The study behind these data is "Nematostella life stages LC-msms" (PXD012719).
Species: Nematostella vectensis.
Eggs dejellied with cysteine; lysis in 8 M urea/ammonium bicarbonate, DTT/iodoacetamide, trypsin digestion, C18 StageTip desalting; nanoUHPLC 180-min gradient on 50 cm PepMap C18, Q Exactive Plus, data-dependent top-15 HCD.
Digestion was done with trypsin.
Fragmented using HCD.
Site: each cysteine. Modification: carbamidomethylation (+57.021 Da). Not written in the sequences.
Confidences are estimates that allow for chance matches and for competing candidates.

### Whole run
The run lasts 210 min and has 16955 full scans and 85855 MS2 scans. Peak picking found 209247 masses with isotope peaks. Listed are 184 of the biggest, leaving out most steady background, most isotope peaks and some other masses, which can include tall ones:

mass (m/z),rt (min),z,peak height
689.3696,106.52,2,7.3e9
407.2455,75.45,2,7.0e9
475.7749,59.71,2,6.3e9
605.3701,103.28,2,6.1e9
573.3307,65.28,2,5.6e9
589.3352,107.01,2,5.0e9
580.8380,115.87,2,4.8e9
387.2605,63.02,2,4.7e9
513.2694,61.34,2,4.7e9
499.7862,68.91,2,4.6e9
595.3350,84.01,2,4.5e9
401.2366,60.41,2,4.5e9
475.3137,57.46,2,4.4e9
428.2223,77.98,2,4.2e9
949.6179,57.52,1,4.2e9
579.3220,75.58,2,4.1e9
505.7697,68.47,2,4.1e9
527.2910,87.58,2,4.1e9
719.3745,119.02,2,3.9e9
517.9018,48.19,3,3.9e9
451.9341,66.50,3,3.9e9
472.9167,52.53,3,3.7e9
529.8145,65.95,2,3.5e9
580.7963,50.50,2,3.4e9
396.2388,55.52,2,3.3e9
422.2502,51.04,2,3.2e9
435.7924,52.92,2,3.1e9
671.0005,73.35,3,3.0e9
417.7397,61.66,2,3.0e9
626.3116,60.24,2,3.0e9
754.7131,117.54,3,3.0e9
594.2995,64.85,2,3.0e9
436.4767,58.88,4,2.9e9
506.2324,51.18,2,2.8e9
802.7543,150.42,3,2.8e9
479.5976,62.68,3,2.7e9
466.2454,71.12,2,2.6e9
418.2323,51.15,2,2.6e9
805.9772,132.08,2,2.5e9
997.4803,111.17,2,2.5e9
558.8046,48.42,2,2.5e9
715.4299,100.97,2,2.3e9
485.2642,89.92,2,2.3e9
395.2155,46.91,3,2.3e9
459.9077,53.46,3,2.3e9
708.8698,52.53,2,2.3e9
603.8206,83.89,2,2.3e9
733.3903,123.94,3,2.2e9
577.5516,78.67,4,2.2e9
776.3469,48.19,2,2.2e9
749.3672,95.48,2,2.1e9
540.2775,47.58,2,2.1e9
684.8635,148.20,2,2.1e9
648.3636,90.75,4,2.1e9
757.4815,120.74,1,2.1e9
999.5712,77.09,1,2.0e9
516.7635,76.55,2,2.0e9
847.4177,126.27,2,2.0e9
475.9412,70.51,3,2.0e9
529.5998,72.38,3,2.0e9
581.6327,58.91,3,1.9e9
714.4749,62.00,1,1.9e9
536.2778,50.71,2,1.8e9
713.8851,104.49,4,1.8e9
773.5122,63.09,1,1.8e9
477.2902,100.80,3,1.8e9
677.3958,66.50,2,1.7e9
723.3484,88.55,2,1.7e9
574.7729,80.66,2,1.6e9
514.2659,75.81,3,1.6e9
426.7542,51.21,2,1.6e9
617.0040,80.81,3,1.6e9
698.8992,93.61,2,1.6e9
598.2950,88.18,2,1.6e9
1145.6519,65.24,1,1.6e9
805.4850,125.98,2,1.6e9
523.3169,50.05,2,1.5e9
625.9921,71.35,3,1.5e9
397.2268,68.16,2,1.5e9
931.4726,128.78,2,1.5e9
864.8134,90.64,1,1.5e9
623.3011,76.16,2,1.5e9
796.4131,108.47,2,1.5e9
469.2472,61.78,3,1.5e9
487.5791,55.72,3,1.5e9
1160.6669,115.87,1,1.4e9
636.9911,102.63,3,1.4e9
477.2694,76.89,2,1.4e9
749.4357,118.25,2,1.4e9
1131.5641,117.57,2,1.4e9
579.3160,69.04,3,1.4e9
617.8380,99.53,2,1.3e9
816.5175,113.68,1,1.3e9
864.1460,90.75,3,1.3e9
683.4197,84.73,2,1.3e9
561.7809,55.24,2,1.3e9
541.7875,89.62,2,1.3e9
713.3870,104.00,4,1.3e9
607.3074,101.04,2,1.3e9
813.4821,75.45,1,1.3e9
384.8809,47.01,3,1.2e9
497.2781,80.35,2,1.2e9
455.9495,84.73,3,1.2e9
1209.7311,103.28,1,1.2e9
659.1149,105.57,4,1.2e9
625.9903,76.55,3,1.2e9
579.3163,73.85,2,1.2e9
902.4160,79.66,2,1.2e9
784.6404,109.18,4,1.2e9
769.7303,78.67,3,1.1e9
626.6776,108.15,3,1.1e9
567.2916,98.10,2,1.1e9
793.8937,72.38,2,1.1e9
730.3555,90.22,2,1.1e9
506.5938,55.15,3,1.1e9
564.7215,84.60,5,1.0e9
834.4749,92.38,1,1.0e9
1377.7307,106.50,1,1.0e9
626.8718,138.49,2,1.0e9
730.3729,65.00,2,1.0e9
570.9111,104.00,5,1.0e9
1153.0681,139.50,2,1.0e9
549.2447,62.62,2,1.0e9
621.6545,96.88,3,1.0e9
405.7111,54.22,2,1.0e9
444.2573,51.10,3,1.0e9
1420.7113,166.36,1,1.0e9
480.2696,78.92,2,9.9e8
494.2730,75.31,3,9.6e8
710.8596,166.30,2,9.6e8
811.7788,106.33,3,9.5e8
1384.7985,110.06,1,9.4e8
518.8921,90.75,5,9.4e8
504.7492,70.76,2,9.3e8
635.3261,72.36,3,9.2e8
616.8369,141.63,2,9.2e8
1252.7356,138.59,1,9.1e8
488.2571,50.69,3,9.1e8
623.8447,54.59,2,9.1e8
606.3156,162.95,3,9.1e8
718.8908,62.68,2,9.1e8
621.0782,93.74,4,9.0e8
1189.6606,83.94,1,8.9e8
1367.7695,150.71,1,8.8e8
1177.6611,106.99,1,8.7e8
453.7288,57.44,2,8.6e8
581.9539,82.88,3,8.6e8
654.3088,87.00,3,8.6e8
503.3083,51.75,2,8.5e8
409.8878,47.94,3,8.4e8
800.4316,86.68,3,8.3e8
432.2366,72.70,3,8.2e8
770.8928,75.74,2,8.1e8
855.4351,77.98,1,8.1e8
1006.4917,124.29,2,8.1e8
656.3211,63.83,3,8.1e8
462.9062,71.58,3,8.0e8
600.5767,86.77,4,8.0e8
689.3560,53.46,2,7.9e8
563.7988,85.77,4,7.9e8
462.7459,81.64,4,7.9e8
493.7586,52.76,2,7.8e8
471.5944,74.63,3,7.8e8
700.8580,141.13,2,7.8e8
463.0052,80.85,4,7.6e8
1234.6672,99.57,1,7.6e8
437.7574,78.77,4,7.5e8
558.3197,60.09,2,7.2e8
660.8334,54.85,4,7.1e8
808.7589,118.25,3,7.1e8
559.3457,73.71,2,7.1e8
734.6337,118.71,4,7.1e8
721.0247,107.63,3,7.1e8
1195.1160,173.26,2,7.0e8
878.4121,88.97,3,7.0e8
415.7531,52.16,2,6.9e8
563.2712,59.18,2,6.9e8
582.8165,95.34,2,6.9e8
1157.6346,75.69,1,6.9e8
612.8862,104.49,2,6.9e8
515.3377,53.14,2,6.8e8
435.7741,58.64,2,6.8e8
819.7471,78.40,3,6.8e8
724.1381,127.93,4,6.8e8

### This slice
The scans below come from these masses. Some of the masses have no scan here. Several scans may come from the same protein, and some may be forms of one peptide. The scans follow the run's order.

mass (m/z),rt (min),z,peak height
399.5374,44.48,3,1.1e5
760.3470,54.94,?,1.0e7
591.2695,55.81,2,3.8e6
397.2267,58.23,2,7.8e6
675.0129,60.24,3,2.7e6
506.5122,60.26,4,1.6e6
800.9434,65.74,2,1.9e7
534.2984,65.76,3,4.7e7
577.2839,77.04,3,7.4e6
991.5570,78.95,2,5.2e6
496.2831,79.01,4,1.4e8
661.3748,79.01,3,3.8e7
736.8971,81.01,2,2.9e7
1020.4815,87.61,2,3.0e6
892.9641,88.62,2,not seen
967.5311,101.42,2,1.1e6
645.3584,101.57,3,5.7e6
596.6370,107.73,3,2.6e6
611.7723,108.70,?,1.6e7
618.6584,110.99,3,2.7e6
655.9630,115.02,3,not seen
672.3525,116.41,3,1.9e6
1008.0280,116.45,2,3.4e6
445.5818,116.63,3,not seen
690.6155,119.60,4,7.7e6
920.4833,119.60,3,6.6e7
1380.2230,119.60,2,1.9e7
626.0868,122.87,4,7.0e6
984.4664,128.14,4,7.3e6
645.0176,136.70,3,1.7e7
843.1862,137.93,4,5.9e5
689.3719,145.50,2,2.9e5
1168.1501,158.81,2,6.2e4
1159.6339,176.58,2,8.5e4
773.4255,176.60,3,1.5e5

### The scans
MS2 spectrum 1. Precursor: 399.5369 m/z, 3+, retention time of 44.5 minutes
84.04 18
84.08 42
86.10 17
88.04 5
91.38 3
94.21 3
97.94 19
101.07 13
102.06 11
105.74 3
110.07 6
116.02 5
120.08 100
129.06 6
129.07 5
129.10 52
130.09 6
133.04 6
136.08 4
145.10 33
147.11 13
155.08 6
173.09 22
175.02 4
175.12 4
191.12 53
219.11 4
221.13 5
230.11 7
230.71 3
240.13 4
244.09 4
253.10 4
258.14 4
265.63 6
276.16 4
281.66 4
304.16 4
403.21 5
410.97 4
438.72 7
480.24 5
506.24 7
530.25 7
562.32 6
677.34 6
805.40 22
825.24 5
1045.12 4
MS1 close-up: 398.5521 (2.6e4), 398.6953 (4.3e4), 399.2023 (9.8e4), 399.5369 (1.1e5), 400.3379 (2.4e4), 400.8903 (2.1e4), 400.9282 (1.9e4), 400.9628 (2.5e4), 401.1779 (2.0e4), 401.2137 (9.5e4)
Leading candidate: not identified

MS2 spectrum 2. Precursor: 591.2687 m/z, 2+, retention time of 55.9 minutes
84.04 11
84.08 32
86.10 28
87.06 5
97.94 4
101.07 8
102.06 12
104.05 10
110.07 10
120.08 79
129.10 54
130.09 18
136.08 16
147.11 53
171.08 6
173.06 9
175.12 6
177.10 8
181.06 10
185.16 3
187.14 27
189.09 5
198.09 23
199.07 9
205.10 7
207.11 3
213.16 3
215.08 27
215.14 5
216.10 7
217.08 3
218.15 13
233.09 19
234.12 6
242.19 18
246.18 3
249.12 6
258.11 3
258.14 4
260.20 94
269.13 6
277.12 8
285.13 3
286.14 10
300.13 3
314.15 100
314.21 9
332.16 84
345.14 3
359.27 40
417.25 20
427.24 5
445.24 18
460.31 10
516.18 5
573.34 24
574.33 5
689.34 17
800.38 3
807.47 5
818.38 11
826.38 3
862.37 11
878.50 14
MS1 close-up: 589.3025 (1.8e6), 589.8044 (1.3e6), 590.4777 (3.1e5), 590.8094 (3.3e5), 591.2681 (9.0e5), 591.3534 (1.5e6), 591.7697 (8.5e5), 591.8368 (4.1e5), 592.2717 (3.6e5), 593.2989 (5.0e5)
Leading candidate: ESFEDENIAK, probability 99%
Protein: Spermatogenesis-associated protein 20-like TRX domain-containing protein (NEMVEDRAFT_v1g171824, A7SLB5)
Matched peaks: y1 +K (147.11); y2 +A (218.15); y5 +ENI (574.33); y6 +D (689.34); y7 +E (818.38); b2 +ES (217.08); y1-H2O (129.10); y1-NH3 (130.09); y3-NH3 (314.21); y7-H2O (800.38); b2-H2O (199.07); a1 (102.06); a2 (189.09); immonium E-H2O (84.04); immonium K-NH3 (84.08); immonium L/I (86.10); immonium N (87.06); immonium F (120.08)

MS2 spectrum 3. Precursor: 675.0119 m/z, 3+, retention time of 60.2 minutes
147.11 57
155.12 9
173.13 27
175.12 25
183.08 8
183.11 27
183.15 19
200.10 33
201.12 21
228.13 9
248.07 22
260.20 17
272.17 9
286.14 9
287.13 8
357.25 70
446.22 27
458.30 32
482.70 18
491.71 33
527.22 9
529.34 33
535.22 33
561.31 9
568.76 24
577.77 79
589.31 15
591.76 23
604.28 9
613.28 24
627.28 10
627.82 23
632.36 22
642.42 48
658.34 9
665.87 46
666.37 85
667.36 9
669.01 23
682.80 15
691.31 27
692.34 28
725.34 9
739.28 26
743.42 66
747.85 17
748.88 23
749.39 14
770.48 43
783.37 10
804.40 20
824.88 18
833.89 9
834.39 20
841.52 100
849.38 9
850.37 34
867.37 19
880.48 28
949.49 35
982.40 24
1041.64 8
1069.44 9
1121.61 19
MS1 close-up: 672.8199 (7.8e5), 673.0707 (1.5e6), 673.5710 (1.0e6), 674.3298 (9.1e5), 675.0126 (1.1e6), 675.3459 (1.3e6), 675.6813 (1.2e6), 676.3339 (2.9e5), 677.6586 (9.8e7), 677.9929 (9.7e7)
Leading candidate: SCYRGDKDSIAQIATPIK, probability 99%
Protein: Spermatogenesis-associated protein 20-like TRX domain-containing protein (NEMVEDRAFT_v1g171824, A7SLB5)
Matched peaks: y1 +K (147.11); y2 +I (260.20); y3 +P (357.25); y4 +T (458.30); y5 +A (529.34); y6 +I (642.42); y7 +Q (770.48); y8 +A (841.52); y10 +SI (1041.64); b2 +SC (248.07); b6 (739.28); b7 +K (867.37); b8 +D (982.40); b8 2+ (491.71); b9 +S (1069.44); b9 2+ (535.22); b10 2+ +I (591.76); b11 2+ +A (627.28); b12 2+ +Q (691.31); b13 2+ +I (747.85); b14 2+ +A (783.37); b15 2+ +T (833.89); b7-H2O (849.38); b8-H2O 2+ (482.70); b12-NH3 2+ (682.80); b15-H2O 2+ (824.88); prec-H2O 3+ (669.01); int SI-CO (173.13); int SI-H2O (183.11); int AQ (200.10); int SI (201.12)

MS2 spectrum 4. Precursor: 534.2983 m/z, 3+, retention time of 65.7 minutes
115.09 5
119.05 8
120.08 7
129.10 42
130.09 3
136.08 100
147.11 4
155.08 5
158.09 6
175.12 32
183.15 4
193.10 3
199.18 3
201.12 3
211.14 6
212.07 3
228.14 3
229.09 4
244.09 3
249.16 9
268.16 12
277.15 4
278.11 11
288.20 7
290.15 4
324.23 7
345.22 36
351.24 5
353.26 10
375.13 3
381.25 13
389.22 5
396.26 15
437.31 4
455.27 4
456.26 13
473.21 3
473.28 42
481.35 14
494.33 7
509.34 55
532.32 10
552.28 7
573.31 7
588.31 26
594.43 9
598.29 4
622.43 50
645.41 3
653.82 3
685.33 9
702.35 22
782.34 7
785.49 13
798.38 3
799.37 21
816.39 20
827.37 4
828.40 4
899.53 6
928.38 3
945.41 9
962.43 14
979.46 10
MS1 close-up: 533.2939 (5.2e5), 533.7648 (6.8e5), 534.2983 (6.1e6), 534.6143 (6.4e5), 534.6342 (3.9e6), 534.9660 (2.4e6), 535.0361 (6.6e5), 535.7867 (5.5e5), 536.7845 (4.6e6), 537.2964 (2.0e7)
Leading candidate: KGPLIIYNNDQGLR, probability 99%
Protein: Large ribosomal subunit protein uL4 C-terminal domain-containing protein (NEMVEDRAFT_v1g237610, A7SZ61)
Matched peaks: y1 +R (175.12); y2 +L (288.20); y3 +G (345.22); y4 +Q (473.28); y5 +D (588.31); y6 +N (702.35); y7 +N (816.39); y8 +Y (979.46); b4 (396.26); b5 +I (509.34); b6 +I (622.43); b7 +Y (785.49); b8 +N (899.53); y1-NH3 (158.09); y4-H2O (455.27); y4-NH3 (456.26); y6-NH3 (685.33); y7-H2O (798.38); y7-NH3 (799.37); y8-NH3 (962.43); a5 (481.35); a6 (594.43); int GP (155.08); int PL-CO (183.15); int PL (211.14); int NN (229.09); int DQ (244.09); int IY-CO (249.16); int GPL (268.16); int IY (277.15); int YN (278.11); int PLI (324.23); int GPLI (381.25); int PLII (437.31); immonium Y (136.08)

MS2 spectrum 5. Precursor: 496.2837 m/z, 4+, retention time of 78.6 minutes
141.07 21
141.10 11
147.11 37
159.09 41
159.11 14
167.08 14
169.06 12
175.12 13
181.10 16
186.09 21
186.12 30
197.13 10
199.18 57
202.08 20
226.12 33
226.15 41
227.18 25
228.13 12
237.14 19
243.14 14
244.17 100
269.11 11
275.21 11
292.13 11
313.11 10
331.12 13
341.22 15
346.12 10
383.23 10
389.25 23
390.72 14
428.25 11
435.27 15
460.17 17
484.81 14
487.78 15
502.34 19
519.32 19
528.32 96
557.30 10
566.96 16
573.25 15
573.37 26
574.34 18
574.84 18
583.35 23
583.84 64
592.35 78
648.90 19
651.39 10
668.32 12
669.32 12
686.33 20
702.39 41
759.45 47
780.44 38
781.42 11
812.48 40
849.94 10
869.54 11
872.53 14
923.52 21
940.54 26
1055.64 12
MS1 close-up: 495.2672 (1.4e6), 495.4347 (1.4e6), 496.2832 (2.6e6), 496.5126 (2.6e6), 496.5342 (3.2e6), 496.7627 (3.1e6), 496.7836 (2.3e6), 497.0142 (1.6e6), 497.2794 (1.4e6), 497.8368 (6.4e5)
Leading candidate: LINSEEIQSVIRPMKPK, probability 99%
Protein: Large ribosomal subunit protein uL4 C-terminal domain-containing protein (NEMVEDRAFT_v1g237610, A7SZ61)
Matched peaks: y1 +K (147.11); y2 +P (244.17); y7 (869.54); y7 2+ (435.27); y8 2+ +V (484.81); y9 +S (1055.64); y9 2+ (528.32); y10 2+ +Q (592.35); y11 2+ +I (648.90); b2 +LI (227.18); b3 +N (341.22); b4 +S (428.25); b5 +E (557.30); b6 +E (686.33); y2-H2O (226.15); y9-H2O 2+ (519.32); y10-H2O 2+ (583.35); y10-NH3 2+ (583.84); b6-H2O (668.32); b6-NH3 (669.32); b7-H2O (781.42); a2 (199.18); int NS (202.08); int IN (228.13); int NSE-H2O (313.11); int NSE (331.12); int SEE (346.12); int NSEE (460.17)

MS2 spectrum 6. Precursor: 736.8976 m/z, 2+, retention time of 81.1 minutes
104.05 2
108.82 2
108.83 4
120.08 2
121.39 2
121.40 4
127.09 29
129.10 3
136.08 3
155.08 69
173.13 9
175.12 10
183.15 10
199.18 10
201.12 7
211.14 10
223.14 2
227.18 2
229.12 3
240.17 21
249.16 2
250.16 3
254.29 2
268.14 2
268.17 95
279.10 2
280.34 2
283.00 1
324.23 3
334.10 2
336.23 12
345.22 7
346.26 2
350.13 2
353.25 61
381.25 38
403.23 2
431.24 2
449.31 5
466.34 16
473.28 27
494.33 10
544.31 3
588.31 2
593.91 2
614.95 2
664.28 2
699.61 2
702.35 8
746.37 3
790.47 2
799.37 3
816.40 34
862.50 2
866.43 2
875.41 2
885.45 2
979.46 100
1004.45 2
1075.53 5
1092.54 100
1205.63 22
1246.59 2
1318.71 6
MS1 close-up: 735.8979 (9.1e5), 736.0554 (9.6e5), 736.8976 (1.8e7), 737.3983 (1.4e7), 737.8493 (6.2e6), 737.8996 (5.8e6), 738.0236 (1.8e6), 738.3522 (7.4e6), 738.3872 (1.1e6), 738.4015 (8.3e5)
Compared with scan 4, the neutral mass is about 128.09 Da lighter. Shared peaks include that scan's y1, y3, y4, y5, y6, y7 and y8. Shifted by that mass: that scan's b4 to 268.17 (b3 here), b5 to 381.25 (b4 here), b6 to 494.33 (b5 here).
Leading candidate: GPLIIYNNDQGLR, probability 99%
Protein: Large ribosomal subunit protein uL4 C-terminal domain-containing protein (NEMVEDRAFT_v1g237610, A7SZ61)
Matched peaks: y1 +R (175.12); y3 +GL (345.22); y4 +Q (473.28); y5 +D (588.31); y6 +N (702.35); y7 +N (816.40); y8 +Y (979.46); y9 +I (1092.54); y10 +I (1205.63); y11 +L (1318.71); b2 +GP (155.08); b3 +L (268.17); b4 +I (381.25); b5 +I (494.33); y7-NH3 (799.37); b3-H2O (250.16); a2 (127.09); a3 (240.17); a4 (353.25); a5 (466.34); int PL-CO (183.15); int LI-CO (199.18); int PL (211.14); int LI (227.18); int PLI (324.23); immonium Y (136.08)

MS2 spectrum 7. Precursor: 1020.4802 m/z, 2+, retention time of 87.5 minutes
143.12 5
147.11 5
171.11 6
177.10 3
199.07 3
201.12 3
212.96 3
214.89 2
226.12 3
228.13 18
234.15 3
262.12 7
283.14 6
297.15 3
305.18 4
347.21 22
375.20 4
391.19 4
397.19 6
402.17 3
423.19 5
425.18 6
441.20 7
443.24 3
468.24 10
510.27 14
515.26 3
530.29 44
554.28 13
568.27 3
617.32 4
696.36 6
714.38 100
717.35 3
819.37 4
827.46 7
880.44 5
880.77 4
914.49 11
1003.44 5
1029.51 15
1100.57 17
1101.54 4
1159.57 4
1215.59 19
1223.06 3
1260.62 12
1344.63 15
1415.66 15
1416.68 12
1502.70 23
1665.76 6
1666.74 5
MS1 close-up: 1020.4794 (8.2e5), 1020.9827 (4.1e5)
Leading candidate: LGGFYSAEDADSLPSPNATK, probability 99%
Protein: Spermatogenesis-associated protein 20-like TRX domain-containing protein (NEMVEDRAFT_v1g171824, A7SLB5)
Matched peaks: y1 +K (147.11); y5 (530.29); y6 +S (617.32); y7 +P (714.38); y8 +L (827.46); y9 +S (914.49); y10 +D (1029.51); y10 2+ (515.26); y11 +A (1100.57); y12 +D (1215.59); y13 +E (1344.63); y14 +A (1415.66); y15 +S (1502.70); y16 +Y (1665.76); b2 +LG (171.11); b3 +G (228.13); b4 +F (375.20); y7-H2O (696.36); a2 (143.12); a4 (347.21); int SL (201.12); int GGF (262.12); int PNA (283.14); int GGFY (425.18); int PSPNAT (568.27)

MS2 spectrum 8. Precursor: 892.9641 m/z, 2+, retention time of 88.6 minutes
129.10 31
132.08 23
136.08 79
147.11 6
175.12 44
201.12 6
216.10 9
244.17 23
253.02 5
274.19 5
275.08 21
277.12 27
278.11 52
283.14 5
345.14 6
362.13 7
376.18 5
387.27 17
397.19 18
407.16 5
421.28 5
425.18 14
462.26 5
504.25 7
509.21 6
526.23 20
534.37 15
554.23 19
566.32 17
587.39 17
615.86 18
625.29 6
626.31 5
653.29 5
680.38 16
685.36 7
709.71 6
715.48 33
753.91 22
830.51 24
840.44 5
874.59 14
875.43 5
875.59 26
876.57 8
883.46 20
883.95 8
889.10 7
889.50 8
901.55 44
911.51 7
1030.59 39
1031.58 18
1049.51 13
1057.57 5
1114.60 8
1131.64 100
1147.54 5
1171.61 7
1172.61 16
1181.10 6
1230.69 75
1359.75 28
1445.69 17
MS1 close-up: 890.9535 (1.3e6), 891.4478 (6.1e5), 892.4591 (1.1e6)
Leading candidate: GGYFEVTEADKSILVR picked at isotope +1, probability 99%
Protein: Spermatogenesis-associated protein 20-like TRX domain-containing protein (NEMVEDRAFT_v1g171824, A7SLB5)
Matched peaks: y1 +R (175.12); y2 +V (274.19); y3 +L (387.27); y5 +SI (587.39); y6 +K (715.48); y7 +D (830.51); y8 +A (901.55); y9 +E (1030.59); y10 +T (1131.64); y10 2+ (566.32); y11 +V (1230.69); y11 2+ (615.86); y12 +E (1359.75); y12 2+ (680.38); y13 2+ +F (753.91); b3 +GGY (278.11); b4 +F (425.18); b5 +E (554.23); b6 +V (653.29); y10-NH3 (1114.60); a4 (397.19); a5 (526.23); a6 (625.29); prec-H2O 2+ (883.46); prec-NH3 2+ (883.95); int VT (201.12); int FE (277.12); int FEV (376.18); immonium Y (136.08)

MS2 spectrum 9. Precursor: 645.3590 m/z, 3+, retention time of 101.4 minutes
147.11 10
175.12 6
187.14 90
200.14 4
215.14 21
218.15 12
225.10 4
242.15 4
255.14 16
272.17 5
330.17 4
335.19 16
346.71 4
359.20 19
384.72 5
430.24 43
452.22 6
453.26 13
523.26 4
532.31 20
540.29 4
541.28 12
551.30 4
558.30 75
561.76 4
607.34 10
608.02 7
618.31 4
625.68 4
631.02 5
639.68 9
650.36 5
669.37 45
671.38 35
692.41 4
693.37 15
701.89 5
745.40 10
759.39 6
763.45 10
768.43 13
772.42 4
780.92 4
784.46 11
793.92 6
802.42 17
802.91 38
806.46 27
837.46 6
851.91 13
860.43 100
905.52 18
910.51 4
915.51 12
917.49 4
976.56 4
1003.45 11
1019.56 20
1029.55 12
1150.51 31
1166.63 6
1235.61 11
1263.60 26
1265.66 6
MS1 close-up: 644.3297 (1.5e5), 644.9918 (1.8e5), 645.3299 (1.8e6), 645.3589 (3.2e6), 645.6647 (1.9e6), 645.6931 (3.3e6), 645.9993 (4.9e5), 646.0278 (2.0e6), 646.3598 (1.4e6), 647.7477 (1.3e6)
Leading candidate: [+43.0058]-APIRPDLVNFVHSNIAK, probability 75%; else other, probability 25%
Protein: Large ribosomal subunit protein uL4 C-terminal domain-containing protein (NEMVEDRAFT_v1g237610, A7SZ61), if the peptide is right
Matched peaks: y1 +K (147.11); y2 +A (218.15); y5 +SNI (532.31); y6 +H (669.37); y6 2+ (335.19); y7 +V (768.43); y7 2+ (384.72); y8 +F (915.51); y9 +N (1029.55); y16 2+ (910.51); y16 3+ (607.34); b6 (693.37); b7 +L (806.46); b8 +V (905.52); b8 2+ (453.26); b9 +N (1019.56); b10 +F (1166.63); b12 2+ +VH (701.89); b13 2+ +S (745.40); b14 2+ +N (802.42); y2-H2O (200.14); prec-NH3 3+ (639.68); int HSNI (452.22); int PIRPDL (692.41)

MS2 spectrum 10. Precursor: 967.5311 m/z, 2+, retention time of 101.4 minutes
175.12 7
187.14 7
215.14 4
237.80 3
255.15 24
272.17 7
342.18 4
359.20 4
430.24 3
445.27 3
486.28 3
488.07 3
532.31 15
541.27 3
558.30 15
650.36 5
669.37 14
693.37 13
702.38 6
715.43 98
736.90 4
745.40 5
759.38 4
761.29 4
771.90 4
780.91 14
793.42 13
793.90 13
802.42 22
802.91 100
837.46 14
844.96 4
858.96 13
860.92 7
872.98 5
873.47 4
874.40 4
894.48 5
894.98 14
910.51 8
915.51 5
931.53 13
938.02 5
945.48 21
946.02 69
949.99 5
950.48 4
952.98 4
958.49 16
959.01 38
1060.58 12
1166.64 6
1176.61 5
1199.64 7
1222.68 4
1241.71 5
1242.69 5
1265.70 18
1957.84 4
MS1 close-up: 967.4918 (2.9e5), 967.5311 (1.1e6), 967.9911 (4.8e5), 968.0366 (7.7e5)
Leading candidate: [+43.0058]-APIRPDLVNFVHSNIAK, probability 80%; else other, probability 20%
Protein: Large ribosomal subunit protein uL4 C-terminal domain-containing protein (NEMVEDRAFT_v1g237610, A7SZ61), if the peptide is right
Matched peaks: y5 (532.31); y6 +H (669.37); y8 +FV (915.51); y11 +LVN (1241.71); y16 2+ (910.51); b6 (693.37); b10 (1166.64); b11 +V (1265.70); b13 2+ +HS (745.40); b14 2+ +N (802.42); b15 2+ +I (858.96); b16 2+ +A (894.48); b14-H2O 2+ (793.42); b14-NH3 2+ (793.90)

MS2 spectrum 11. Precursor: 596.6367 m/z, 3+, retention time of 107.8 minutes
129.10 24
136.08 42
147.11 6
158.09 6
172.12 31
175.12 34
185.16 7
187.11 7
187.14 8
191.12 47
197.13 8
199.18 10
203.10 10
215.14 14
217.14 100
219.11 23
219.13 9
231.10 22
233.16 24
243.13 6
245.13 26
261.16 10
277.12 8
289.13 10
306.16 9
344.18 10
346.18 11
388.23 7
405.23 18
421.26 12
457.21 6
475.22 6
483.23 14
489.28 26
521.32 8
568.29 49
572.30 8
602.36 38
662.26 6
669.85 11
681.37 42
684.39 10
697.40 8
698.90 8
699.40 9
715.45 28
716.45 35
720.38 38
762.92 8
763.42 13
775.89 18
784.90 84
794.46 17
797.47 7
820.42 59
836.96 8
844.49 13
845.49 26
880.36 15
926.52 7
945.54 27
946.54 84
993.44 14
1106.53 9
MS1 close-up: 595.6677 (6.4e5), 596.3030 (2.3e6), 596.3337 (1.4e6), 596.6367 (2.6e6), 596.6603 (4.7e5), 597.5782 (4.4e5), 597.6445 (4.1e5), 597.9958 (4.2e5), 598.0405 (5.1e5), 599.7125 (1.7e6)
Leading candidate: FAETCRDILLYVMR picked at isotope +1, probability 99%
Protein: Spermatogenesis-associated protein 20-like TRX domain-containing protein (NEMVEDRAFT_v1g171824, A7SLB5)
Matched peaks: y1 +R (175.12); y2 +M (306.16); y3 +V (405.23); y4 +Y (568.29); y5 +L (681.37); y6 +L (794.46); y10 2+ (669.85); y11 2+ +T (720.38); y12 2+ +E (784.90); y13 2+ +A (820.42); b2 +FA (219.11); b7 (880.36); b8 +I (993.44); b9 +L (1106.53); y1-NH3 (158.09); y2-NH3 (289.13); y12-H2O 2+ (775.89); a2 (191.12); int ET-CO (203.10); int ET (231.10); immonium Y (136.08)

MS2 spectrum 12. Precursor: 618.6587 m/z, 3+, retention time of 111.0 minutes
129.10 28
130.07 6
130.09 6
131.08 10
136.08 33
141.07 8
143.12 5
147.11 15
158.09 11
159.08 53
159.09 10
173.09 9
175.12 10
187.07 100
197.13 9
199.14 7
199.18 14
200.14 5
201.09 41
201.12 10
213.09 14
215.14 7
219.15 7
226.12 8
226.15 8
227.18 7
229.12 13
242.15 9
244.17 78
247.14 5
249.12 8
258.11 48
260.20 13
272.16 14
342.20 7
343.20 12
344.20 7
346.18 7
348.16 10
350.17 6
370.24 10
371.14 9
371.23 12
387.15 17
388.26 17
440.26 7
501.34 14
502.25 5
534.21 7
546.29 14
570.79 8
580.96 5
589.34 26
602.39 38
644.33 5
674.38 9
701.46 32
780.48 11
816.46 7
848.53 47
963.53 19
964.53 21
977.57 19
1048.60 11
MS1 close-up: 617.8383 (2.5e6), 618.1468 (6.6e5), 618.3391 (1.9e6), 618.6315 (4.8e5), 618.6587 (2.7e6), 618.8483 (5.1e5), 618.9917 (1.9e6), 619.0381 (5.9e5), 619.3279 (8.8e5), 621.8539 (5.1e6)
Leading candidate: LPQEVFPTDLHWFPK, probability 85%; else other, probability 15%
Protein: Intraflagellar transport protein 80 homolog (NEMVEDRAFT_v1g167102, A7S6M0)
Matched peaks: y1 +K (147.11); y2 +P (244.17); y9 2+ (570.79); y10 2+ +F (644.33); y14 3+ (580.96); y1-H2O (129.10); y1-NH3 (130.09); y2-H2O (226.15); immonium W (159.09)

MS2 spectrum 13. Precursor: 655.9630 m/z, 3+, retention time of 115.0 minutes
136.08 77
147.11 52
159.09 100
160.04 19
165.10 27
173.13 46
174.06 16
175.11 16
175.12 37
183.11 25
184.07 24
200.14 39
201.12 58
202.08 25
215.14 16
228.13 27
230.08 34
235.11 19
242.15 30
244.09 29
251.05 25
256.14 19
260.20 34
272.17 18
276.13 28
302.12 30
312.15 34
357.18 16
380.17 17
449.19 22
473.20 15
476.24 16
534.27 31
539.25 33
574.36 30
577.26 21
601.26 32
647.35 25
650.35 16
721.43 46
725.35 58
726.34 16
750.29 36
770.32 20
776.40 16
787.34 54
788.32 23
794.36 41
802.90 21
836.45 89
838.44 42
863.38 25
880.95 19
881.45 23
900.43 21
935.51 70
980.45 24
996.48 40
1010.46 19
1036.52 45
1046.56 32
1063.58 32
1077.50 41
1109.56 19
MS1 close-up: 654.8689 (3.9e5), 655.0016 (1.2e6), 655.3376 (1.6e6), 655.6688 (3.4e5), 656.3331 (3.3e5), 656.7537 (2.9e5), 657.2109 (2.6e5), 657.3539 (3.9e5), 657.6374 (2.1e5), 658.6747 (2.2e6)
Leading candidate: NNPVDWYPWGDEAFQK, probability 90%
Protein: Spermatogenesis-associated protein 20-like TRX domain-containing protein (NEMVEDRAFT_v1g171824, A7SLB5)
Matched peaks: y1 +K (147.11); y7 (794.36); y8 +W (980.45); y9 +P (1077.50); y9 2+ (539.25); y4-NH3 (476.24); immonium Y (136.08); immonium W (159.09)

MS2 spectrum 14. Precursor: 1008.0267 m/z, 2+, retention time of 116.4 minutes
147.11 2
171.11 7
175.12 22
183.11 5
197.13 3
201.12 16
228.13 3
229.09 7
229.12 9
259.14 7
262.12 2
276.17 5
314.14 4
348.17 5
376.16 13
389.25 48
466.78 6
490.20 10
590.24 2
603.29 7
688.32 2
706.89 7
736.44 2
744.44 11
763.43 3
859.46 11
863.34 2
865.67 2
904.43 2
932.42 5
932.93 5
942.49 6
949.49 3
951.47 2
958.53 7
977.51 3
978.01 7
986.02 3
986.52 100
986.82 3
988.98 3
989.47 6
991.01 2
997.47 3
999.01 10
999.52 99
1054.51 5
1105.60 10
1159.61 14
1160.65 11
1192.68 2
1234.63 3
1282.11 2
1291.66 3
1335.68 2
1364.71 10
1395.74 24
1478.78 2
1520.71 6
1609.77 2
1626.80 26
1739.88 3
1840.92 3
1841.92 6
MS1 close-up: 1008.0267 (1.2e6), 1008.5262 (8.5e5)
Leading candidate: [+43.0058]-ANFNLPRPIMLNSDLTR, probability 85%; else other, probability 15%
Protein: Large ribosomal subunit protein uL4 C-terminal domain-containing protein (NEMVEDRAFT_v1g237610, A7SZ61)
Matched peaks: y1 +R (175.12); y2 +T (276.17); y3 +L (389.25); y10 (1159.61); y12 2+ +PR (706.89); y13 2+ +L (763.43); b2 +[+43.0058]-AN (229.09); b3 +F (376.16); b4 +N (490.20); b5 +L (603.29); b14 (1626.80); b15 +L (1739.88); b16 +T (1840.92); y2-NH3 (259.14); y6-NH3 (688.32); y12-NH3 (1395.74); y16-NH3 2+ (942.49); b14-NH3 (1609.77); a3 (348.17); prec-H2O 2+ (999.01); prec-NH3 2+ (999.52); int DL-CO (201.12); int NL (228.13); int DL (229.12); int NF (262.12)

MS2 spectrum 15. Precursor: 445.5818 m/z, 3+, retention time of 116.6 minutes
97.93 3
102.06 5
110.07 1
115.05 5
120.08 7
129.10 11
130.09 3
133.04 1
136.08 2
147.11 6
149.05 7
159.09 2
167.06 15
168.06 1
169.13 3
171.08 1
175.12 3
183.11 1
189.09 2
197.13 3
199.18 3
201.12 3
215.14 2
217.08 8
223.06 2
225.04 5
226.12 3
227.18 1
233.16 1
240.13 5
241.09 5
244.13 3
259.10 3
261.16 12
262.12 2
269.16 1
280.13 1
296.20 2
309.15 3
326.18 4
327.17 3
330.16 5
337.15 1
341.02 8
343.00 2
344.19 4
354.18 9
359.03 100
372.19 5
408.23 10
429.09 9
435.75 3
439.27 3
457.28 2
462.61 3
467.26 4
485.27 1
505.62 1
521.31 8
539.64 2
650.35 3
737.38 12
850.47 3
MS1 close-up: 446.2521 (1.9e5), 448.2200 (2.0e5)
Leading candidate: GGGSILLSELFNK, probability 99%
Protein: Spermatogenesis-associated protein 20-like TRX domain-containing protein (NEMVEDRAFT_v1g171824, A7SLB5)
Matched peaks: y1 +K (147.11); y2 +N (261.16); y3 +F (408.23); y4 +L (521.31); y5 +E (650.35); y6 +S (737.38); y7 +L (850.47); b2 +GG (115.05); b4 +GS (259.10); b5 +I (372.19); b6 +L (485.27); y1-H2O (129.10); y1-NH3 (130.09); y2-NH3 (244.13); b4-H2O (241.09); b5-H2O (354.18); b6-H2O (467.26); a5 (344.19); a6 (457.28); int LSE (330.16); immonium E (102.06); immonium F (120.08)

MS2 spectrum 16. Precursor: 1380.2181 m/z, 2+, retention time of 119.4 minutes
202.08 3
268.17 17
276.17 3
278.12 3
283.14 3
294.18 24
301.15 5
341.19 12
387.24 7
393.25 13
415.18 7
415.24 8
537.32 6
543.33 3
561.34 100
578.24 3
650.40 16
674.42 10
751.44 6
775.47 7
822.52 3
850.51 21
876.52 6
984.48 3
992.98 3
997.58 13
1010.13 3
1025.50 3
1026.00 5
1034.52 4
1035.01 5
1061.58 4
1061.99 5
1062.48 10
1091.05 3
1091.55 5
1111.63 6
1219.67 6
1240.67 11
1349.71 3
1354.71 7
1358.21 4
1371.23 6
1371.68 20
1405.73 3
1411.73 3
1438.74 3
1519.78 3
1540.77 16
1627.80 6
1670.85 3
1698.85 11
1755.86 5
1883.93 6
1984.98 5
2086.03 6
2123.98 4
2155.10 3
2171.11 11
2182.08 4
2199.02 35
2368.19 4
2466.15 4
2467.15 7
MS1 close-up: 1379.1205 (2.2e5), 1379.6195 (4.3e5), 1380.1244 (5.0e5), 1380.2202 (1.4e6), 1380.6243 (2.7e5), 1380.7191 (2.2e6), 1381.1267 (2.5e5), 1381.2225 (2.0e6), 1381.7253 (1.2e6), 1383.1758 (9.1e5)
Leading candidate: [+42.0106]-AARPVITVFNENGESAGQTTLPAVFK, probability 99%
Protein: Large ribosomal subunit protein uL4 C-terminal domain-containing protein (NEMVEDRAFT_v1g237610, A7SZ61)
Matched peaks: y2 +FK (294.18); y3 +V (393.25); y5 +PA (561.34); y6 +L (674.42); y7 +T (775.47); y8 +T (876.52); y12 (1219.67); y14 +GE (1405.73); y15 +N (1519.78); b3 +[+42.0106]-AAR (341.19); b5 +PV (537.32); b6 +I (650.40); b7 +T (751.44); b8 +V (850.51); b9 +F (997.58); b10 +N (1111.63); b11 +E (1240.67); b12 +N (1354.71); b13 +G (1411.73); b14 +E (1540.77); b15 +S (1627.80); b16 +A (1698.85); b17 +G (1755.86); b18 +Q (1883.93); b19 +T (1984.98); b19 2+ (992.98); b20 +T (2086.03); y2-H2O (276.17); b19-NH3 2+ (984.48); b20-H2O 2+ (1034.52); b20-NH3 2+ (1035.01); b21-NH3 (2182.08); b21-H2O 2+ (1091.05); b21-NH3 2+ (1091.55); a8 (822.52); a16 (1670.85); prec-H2O 2+ (1371.23); int PAV (268.17); int PAVF (415.24)

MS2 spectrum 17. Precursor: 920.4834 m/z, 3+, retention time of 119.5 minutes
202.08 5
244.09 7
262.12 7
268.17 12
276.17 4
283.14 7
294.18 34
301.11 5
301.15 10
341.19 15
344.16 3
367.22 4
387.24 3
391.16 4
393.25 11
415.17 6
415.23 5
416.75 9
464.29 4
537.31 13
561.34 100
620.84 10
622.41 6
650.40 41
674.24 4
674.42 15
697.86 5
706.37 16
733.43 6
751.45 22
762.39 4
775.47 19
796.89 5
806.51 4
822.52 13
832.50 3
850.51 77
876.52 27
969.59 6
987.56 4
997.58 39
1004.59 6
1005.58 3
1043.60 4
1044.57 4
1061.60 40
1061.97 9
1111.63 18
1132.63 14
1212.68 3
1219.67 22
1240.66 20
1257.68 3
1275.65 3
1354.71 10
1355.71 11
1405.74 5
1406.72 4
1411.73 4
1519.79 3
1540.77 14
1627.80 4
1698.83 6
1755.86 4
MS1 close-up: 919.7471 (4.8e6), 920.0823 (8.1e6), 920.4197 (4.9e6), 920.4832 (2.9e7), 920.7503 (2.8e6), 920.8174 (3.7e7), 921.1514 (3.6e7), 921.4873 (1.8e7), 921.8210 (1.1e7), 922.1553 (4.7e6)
The same neutral mass as scan 16, in a different charge state and at about the same time. Shared peaks include scan 16's y2, y3, y5, y6, y7, y8, y12 and y14.
Leading candidate: [+42.0106]-AARPVITVFNENGESAGQTTLPAVFK, probability 99%
Protein: Large ribosomal subunit protein uL4 C-terminal domain-containing protein (NEMVEDRAFT_v1g237610, A7SZ61)
Matched peaks: y2 +FK (294.18); y3 +V (393.25); y4 +A (464.29); y5 +P (561.34); y6 +L (674.42); y7 +T (775.47); y8 +T (876.52); y10 +GQ (1061.60); y11 +A (1132.63); y12 +S (1219.67); y14 +GE (1405.74); b3 +[+42.0106]-AAR (341.19); b5 +PV (537.31); b6 +I (650.40); b7 +T (751.45); b8 +V (850.51); b9 +F (997.58); b10 +N (1111.63); b11 +E (1240.66); b11 2+ (620.84); b12 +N (1354.71); b13 +G (1411.73); b13 2+ (706.37); b14 +E (1540.77); b15 +S (1627.80); b16 +A (1698.83); b17 +G (1755.86); y2-H2O (276.17); y9-NH3 (987.56); y10-NH3 (1044.57); b7-H2O (733.43); b7-H2O 2+ (367.22); b8-H2O (832.50); b8-H2O 2+ (416.75); b13-NH3 2+ (697.86); a6 (622.41); a8 (822.52); a9 (969.59); a11 (1212.68); int NE (244.09); int FN (262.12); int PAV (268.17); int ENG (301.11); int SAGQ (344.16); int FNE (391.16); int PAVF (415.23); b12 M+1 (1355.71)

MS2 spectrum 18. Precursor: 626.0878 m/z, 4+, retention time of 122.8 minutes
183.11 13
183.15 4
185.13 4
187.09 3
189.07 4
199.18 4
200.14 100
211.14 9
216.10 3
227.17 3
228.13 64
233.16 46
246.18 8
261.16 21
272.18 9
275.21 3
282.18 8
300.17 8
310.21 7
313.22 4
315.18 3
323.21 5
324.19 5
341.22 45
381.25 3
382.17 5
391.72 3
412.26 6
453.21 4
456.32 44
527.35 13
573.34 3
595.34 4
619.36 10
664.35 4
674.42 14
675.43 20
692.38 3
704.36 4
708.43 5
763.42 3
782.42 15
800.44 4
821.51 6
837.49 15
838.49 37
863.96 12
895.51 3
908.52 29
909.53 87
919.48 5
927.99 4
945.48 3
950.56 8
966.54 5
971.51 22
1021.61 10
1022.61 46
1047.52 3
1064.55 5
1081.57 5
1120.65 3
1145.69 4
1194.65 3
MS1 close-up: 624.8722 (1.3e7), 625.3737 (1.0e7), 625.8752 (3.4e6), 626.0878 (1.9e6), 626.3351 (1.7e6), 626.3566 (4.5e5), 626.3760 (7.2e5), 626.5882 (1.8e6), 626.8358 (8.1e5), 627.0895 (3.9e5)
Leading candidate: FIIWSQGAFEKLDAIYGTWKK, probability 99%
Protein: Large ribosomal subunit protein uL4 C-terminal domain-containing protein (NEMVEDRAFT_v1g237610, A7SZ61)
Matched peaks: y2 +KK (275.21); y5 +GTW (619.36); y6 +Y (782.42); y6 2+ (391.72); y7 +I (895.51); y8 +A (966.54); y9 +D (1081.57); y10 +L (1194.65); y15 2+ (863.96); y16 2+ +Q (927.99); y17 2+ +S (971.51); y18 2+ +W (1064.55); b2 +FI (261.16); y16-NH3 2+ (919.48); a2 (233.16)

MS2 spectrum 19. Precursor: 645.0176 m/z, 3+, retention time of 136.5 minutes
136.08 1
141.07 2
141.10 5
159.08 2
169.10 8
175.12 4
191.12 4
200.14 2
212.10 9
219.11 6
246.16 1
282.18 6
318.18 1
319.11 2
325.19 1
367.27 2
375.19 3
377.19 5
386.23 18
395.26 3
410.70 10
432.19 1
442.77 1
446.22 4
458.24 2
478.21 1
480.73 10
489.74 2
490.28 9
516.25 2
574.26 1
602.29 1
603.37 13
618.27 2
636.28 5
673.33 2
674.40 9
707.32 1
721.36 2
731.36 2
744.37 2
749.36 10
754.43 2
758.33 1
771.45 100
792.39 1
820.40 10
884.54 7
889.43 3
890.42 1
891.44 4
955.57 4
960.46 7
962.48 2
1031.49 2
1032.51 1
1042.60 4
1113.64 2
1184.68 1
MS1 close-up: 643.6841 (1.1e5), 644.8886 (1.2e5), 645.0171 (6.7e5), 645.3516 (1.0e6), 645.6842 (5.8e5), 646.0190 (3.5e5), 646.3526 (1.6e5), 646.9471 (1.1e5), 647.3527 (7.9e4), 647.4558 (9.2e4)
Leading candidate: FAVCSALAASALPALIMAR, probability 99%
Protein: Large ribosomal subunit protein uL4 C-terminal domain-containing protein (NEMVEDRAFT_v1g237610, A7SZ61)
Matched peaks: y1 +R (175.12); y2 +A (246.16); y3 +M (377.19); y4 +I (490.28); y5 +L (603.37); y6 +A (674.40); y7 +P (771.45); y7 2+ (386.23); y8 +L (884.54); y8 2+ (442.77); y9 +A (955.57); y10 +S (1042.60); y11 +A (1113.64); y12 +A (1184.68); b2 +FA (219.11); b3 +V (318.18); b4 +C (478.21); b6 +SA (636.28); b7 +L (749.36); b8 +A (820.40); b9 +A (891.44); y7-NH3 (754.43); b6-H2O (618.27); b7-H2O (731.36); b10-H2O (960.46); b11-H2O (1031.49); a2 (191.12); int SA-H2O (141.07); int PA-CO (141.10); int SA (159.08); int PA (169.10); int ALP (282.18); int CSA (319.11); int LPAL (395.26); int CSAL (432.19)

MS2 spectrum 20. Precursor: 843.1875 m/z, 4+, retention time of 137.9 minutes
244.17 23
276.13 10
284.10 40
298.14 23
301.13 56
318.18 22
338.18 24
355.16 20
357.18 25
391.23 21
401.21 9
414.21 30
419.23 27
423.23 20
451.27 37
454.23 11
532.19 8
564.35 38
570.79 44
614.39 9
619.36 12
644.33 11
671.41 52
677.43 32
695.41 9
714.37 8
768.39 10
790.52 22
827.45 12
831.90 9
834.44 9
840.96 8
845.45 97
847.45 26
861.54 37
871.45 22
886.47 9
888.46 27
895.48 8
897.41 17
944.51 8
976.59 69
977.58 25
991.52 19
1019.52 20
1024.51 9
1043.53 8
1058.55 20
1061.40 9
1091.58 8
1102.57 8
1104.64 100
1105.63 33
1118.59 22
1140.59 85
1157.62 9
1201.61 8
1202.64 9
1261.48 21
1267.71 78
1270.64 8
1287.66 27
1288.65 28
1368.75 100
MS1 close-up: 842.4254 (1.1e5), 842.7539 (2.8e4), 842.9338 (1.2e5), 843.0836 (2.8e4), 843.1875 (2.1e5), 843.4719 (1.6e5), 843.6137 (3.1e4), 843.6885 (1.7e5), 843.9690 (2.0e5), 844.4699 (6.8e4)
Leading candidate: WNLLSDETTEVVKLPQEVFPTDLHWFPK picked at isotope +1, probability 90%
Protein: Intraflagellar transport protein 80 homolog (NEMVEDRAFT_v1g167102, A7S6M0)
Matched peaks: y2 +PK (244.17); y3 +F (391.23); y5 +HW (714.37); y6 +L (827.45); y8 +TD (1043.53); y9 +P (1140.59); y9 2+ (570.79); y10 +F (1287.66); y10 2+ (644.33); y16 2+ (991.52); b2 +WN (301.13); b3 +L (414.21); y10-NH3 (1270.64); b2-NH3 (284.10); int PQE (355.16); int QEV (357.18); int PQEV (454.23); y10 M+1 (1288.65)

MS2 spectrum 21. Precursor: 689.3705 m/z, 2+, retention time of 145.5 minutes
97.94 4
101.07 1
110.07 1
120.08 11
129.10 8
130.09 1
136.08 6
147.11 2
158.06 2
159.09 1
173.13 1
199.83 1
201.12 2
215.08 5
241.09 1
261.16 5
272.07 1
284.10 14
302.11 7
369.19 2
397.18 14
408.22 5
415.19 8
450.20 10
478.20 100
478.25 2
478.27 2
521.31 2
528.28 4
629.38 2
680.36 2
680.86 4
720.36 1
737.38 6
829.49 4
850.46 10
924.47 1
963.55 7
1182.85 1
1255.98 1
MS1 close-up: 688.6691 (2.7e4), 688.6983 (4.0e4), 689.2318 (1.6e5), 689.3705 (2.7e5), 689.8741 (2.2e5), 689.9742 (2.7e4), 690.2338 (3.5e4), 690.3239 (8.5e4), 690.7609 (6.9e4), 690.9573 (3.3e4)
Relative to scan 15, the neutral mass is about 43.00 Da heavier. Shared peaks include scan 15's y1, y2, y3, y4, y6 and y7. Moved by the same mass: scan 15's b2 to 158.06, b4 to 302.11, b5 to 415.19, b6 to 528.28.
Leading candidate: [+43.0058]-GGGSILLSELFNK, probability 90%
Protein: Spermatogenesis-associated protein 20-like TRX domain-containing protein (NEMVEDRAFT_v1g171824, A7SLB5)
Matched peaks: y1 +K (147.11); y2 +N (261.16); y3 +F (408.22); y4 +L (521.31); y6 +SE (737.38); y7 +L (850.46); y8 +L (963.55); b2 +[+43.0058]-GG (158.06); b3 +G (215.08); b4 +S (302.11); b5 +I (415.19); b6 +L (528.28); y1-H2O (129.10); y1-NH3 (130.09); y6-NH3 (720.36); b4-H2O (284.10); b5-H2O (397.18); prec-H2O 2+ (680.36); prec-NH3 2+ (680.86); int SI-CO (173.13); int SI (201.12); immonium F (120.08)

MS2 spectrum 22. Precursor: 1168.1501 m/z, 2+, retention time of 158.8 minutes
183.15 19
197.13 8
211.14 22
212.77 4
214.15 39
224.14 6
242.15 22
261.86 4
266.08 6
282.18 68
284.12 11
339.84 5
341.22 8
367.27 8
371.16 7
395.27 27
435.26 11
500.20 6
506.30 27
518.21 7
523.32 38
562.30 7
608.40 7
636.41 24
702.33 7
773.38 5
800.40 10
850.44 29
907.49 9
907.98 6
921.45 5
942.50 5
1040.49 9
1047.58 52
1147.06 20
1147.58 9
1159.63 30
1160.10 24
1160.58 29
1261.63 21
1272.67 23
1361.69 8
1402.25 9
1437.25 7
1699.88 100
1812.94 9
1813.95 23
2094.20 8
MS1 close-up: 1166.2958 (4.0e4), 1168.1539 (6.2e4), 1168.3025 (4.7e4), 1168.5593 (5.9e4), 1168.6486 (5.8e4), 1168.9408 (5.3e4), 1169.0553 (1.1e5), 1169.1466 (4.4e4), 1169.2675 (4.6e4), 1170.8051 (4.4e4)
Leading candidate: QIPLALPELVSNFITHNLGMK, probability 90%
Protein: Spermatogenesis-associated protein 20-like TRX domain-containing protein (NEMVEDRAFT_v1g171824, A7SLB5)
Matched peaks: y5 (562.30); y7 +TH (800.40); y11 (1261.63); y15 (1699.88); y15 2+ (850.44); y17 2+ +AL (942.50); y19 2+ +PL (1047.58); b2 +QI (242.15); b5 +PLA (523.32); b6 +L (636.41); b2-H2O (224.14); b4-NH3 (435.26); b5-NH3 (506.30); a2 (214.15); prec-NH3 2+ (1159.63); int IP-CO (183.15); int IP (211.14); int PLA (282.18); int IPLA (395.27)

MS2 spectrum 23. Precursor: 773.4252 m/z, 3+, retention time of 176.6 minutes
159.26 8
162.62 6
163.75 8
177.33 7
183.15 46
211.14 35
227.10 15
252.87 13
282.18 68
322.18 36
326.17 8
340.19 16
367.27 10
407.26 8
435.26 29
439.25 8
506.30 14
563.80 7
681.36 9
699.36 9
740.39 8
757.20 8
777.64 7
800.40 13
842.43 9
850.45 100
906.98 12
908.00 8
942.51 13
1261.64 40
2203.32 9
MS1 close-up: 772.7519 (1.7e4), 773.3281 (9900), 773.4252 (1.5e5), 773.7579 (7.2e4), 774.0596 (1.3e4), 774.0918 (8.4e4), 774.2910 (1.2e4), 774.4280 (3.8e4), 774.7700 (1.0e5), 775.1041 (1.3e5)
Against scan 22, the neutral mass is about 17.03 Da lighter. Recurring here: that scan's y7, y11, y15 2+ and y17 2+. Shifted by that mass: scan 22's b5 to 506.30.
Leading candidate: [-17.0265]-QIPLALPELVSNFITHNLGMK, probability 90%
Protein: Spermatogenesis-associated protein 20-like TRX domain-containing protein (NEMVEDRAFT_v1g171824, A7SLB5)
Matched peaks: y6 (699.36); y7 +T (800.40); y11 (1261.64); y15 2+ (850.45); y16 2+ +L (906.98); y17 2+ +A (942.51); b3 +[-17.0265]-QIP (322.18); b4 +L (435.26); b5 +A (506.30); a4 (407.26); int IP-CO (183.15); int IP (211.14); int PE (227.10); int PLA (282.18); int LPE (340.19)

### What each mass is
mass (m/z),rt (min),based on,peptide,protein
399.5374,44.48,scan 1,unknown,-
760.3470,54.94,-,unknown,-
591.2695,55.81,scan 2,ESFEDENIAK,Spermatogenesis-associated protein 20-like TRX domain-containing protein (A7SLB5)
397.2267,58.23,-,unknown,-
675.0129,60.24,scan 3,SCYRGDKDSIAQIATPIK,Spermatogenesis-associated protein 20-like TRX domain-containing protein (A7SLB5)
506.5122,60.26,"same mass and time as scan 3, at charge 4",SCYRGDKDSIAQIATPIK,Spermatogenesis-associated protein 20-like TRX domain-containing protein (A7SLB5)
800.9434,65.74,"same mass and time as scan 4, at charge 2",KGPLIIYNNDQGLR,Large ribosomal subunit protein uL4 C-terminal domain-containing protein (A7SZ61)
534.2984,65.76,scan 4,KGPLIIYNNDQGLR,Large ribosomal subunit protein uL4 C-terminal domain-containing protein (A7SZ61)
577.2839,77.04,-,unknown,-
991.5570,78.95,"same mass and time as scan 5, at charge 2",LINSEEIQSVIRPMKPK,Large ribosomal subunit protein uL4 C-terminal domain-containing protein (A7SZ61)
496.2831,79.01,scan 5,LINSEEIQSVIRPMKPK,Large ribosomal subunit protein uL4 C-terminal domain-containing protein (A7SZ61)
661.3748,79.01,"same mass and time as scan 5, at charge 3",LINSEEIQSVIRPMKPK,Large ribosomal subunit protein uL4 C-terminal domain-containing protein (A7SZ61)
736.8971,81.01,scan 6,GPLIIYNNDQGLR,Large ribosomal subunit protein uL4 C-terminal domain-containing protein (A7SZ61)
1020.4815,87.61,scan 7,LGGFYSAEDADSLPSPNATK,Spermatogenesis-associated protein 20-like TRX domain-containing protein (A7SLB5)
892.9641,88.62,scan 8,GGYFEVTEADKSILVR picked at isotope +1,Spermatogenesis-associated protein 20-like TRX domain-containing protein (A7SLB5)
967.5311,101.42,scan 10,[+43.0058]-APIRPDLVNFVHSNIAK (uncertain),"Large ribosomal subunit protein uL4 C-terminal domain-containing protein (A7SZ61), if the peptide is right"
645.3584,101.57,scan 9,[+43.0058]-APIRPDLVNFVHSNIAK (uncertain),"Large ribosomal subunit protein uL4 C-terminal domain-containing protein (A7SZ61), if the peptide is right"
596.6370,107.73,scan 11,FAETCRDILLYVMR picked at isotope +1,Spermatogenesis-associated protein 20-like TRX domain-containing protein (A7SLB5)
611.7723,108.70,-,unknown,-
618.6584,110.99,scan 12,LPQEVFPTDLHWFPK,Intraflagellar transport protein 80 homolog (A7S6M0)
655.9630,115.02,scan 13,NNPVDWYPWGDEAFQK,Spermatogenesis-associated protein 20-like TRX domain-containing protein (A7SLB5)
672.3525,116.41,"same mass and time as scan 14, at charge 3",[+43.0058]-ANFNLPRPIMLNSDLTR,Large ribosomal subunit protein uL4 C-terminal domain-containing protein (A7SZ61)
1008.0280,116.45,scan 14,[+43.0058]-ANFNLPRPIMLNSDLTR,Large ribosomal subunit protein uL4 C-terminal domain-containing protein (A7SZ61)
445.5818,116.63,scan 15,GGGSILLSELFNK,Spermatogenesis-associated protein 20-like TRX domain-containing protein (A7SLB5)
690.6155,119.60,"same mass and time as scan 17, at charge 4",[+42.0106]-AARPVITVFNENGESAGQTTLPAVFK,Large ribosomal subunit protein uL4 C-terminal domain-containing protein (A7SZ61)
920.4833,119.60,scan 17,[+42.0106]-AARPVITVFNENGESAGQTTLPAVFK,Large ribosomal subunit protein uL4 C-terminal domain-containing protein (A7SZ61)
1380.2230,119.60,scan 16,[+42.0106]-AARPVITVFNENGESAGQTTLPAVFK,Large ribosomal subunit protein uL4 C-terminal domain-containing protein (A7SZ61)
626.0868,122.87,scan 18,FIIWSQGAFEKLDAIYGTWKK,Large ribosomal subunit protein uL4 C-terminal domain-containing protein (A7SZ61)
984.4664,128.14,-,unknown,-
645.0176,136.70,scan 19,FAVCSALAASALPALIMAR,Large ribosomal subunit protein uL4 C-terminal domain-containing protein (A7SZ61)
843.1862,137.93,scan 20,WNLLSDETTEVVKLPQEVFPTDLHWFPK picked at isotope +1,Intraflagellar transport protein 80 homolog (A7S6M0)
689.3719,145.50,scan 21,[+43.0058]-GGGSILLSELFNK,Spermatogenesis-associated protein 20-like TRX domain-containing protein (A7SLB5)
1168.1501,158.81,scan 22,QIPLALPELVSNFITHNLGMK,Spermatogenesis-associated protein 20-like TRX domain-containing protein (A7SLB5)
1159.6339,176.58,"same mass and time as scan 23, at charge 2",[-17.0265]-QIPLALPELVSNFITHNLGMK,Spermatogenesis-associated protein 20-like TRX domain-containing protein (A7SLB5)
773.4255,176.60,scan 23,[-17.0265]-QIPLALPELVSNFITHNLGMK,Spermatogenesis-associated protein 20-like TRX domain-containing protein (A7SLB5)

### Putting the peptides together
- Scans 2, 3, 7, 8, 11, 13, 15, 21, 22 and 23: 8 peptides of Spermatogenesis-associated protein 20-like TRX domain-containing protein (NEMVEDRAFT_v1g171824, A7SLB5). These scans cover residues 28-43, 69-78, 306-319, 325-344, 370-382, 505-522, 568-583 and 632-652 of its 735 residues.
- Scans 4, 5, 6, 14, 16, 17, 18 and 19: 7 peptides of Large ribosomal subunit protein uL4 C-terminal domain-containing protein (NEMVEDRAFT_v1g237610, A7SZ61). These scans cover residues 2-27, 120-138, 203-216, 247-267 and 273-306 of its 358 residues. Scans 9 and 10 may belong here too.
- Scans 12 and 20: 2 peptides of Intraflagellar transport protein 80 homolog (NEMVEDRAFT_v1g167102, A7S6M0). These scans cover residues 40-67 of its 771 residues.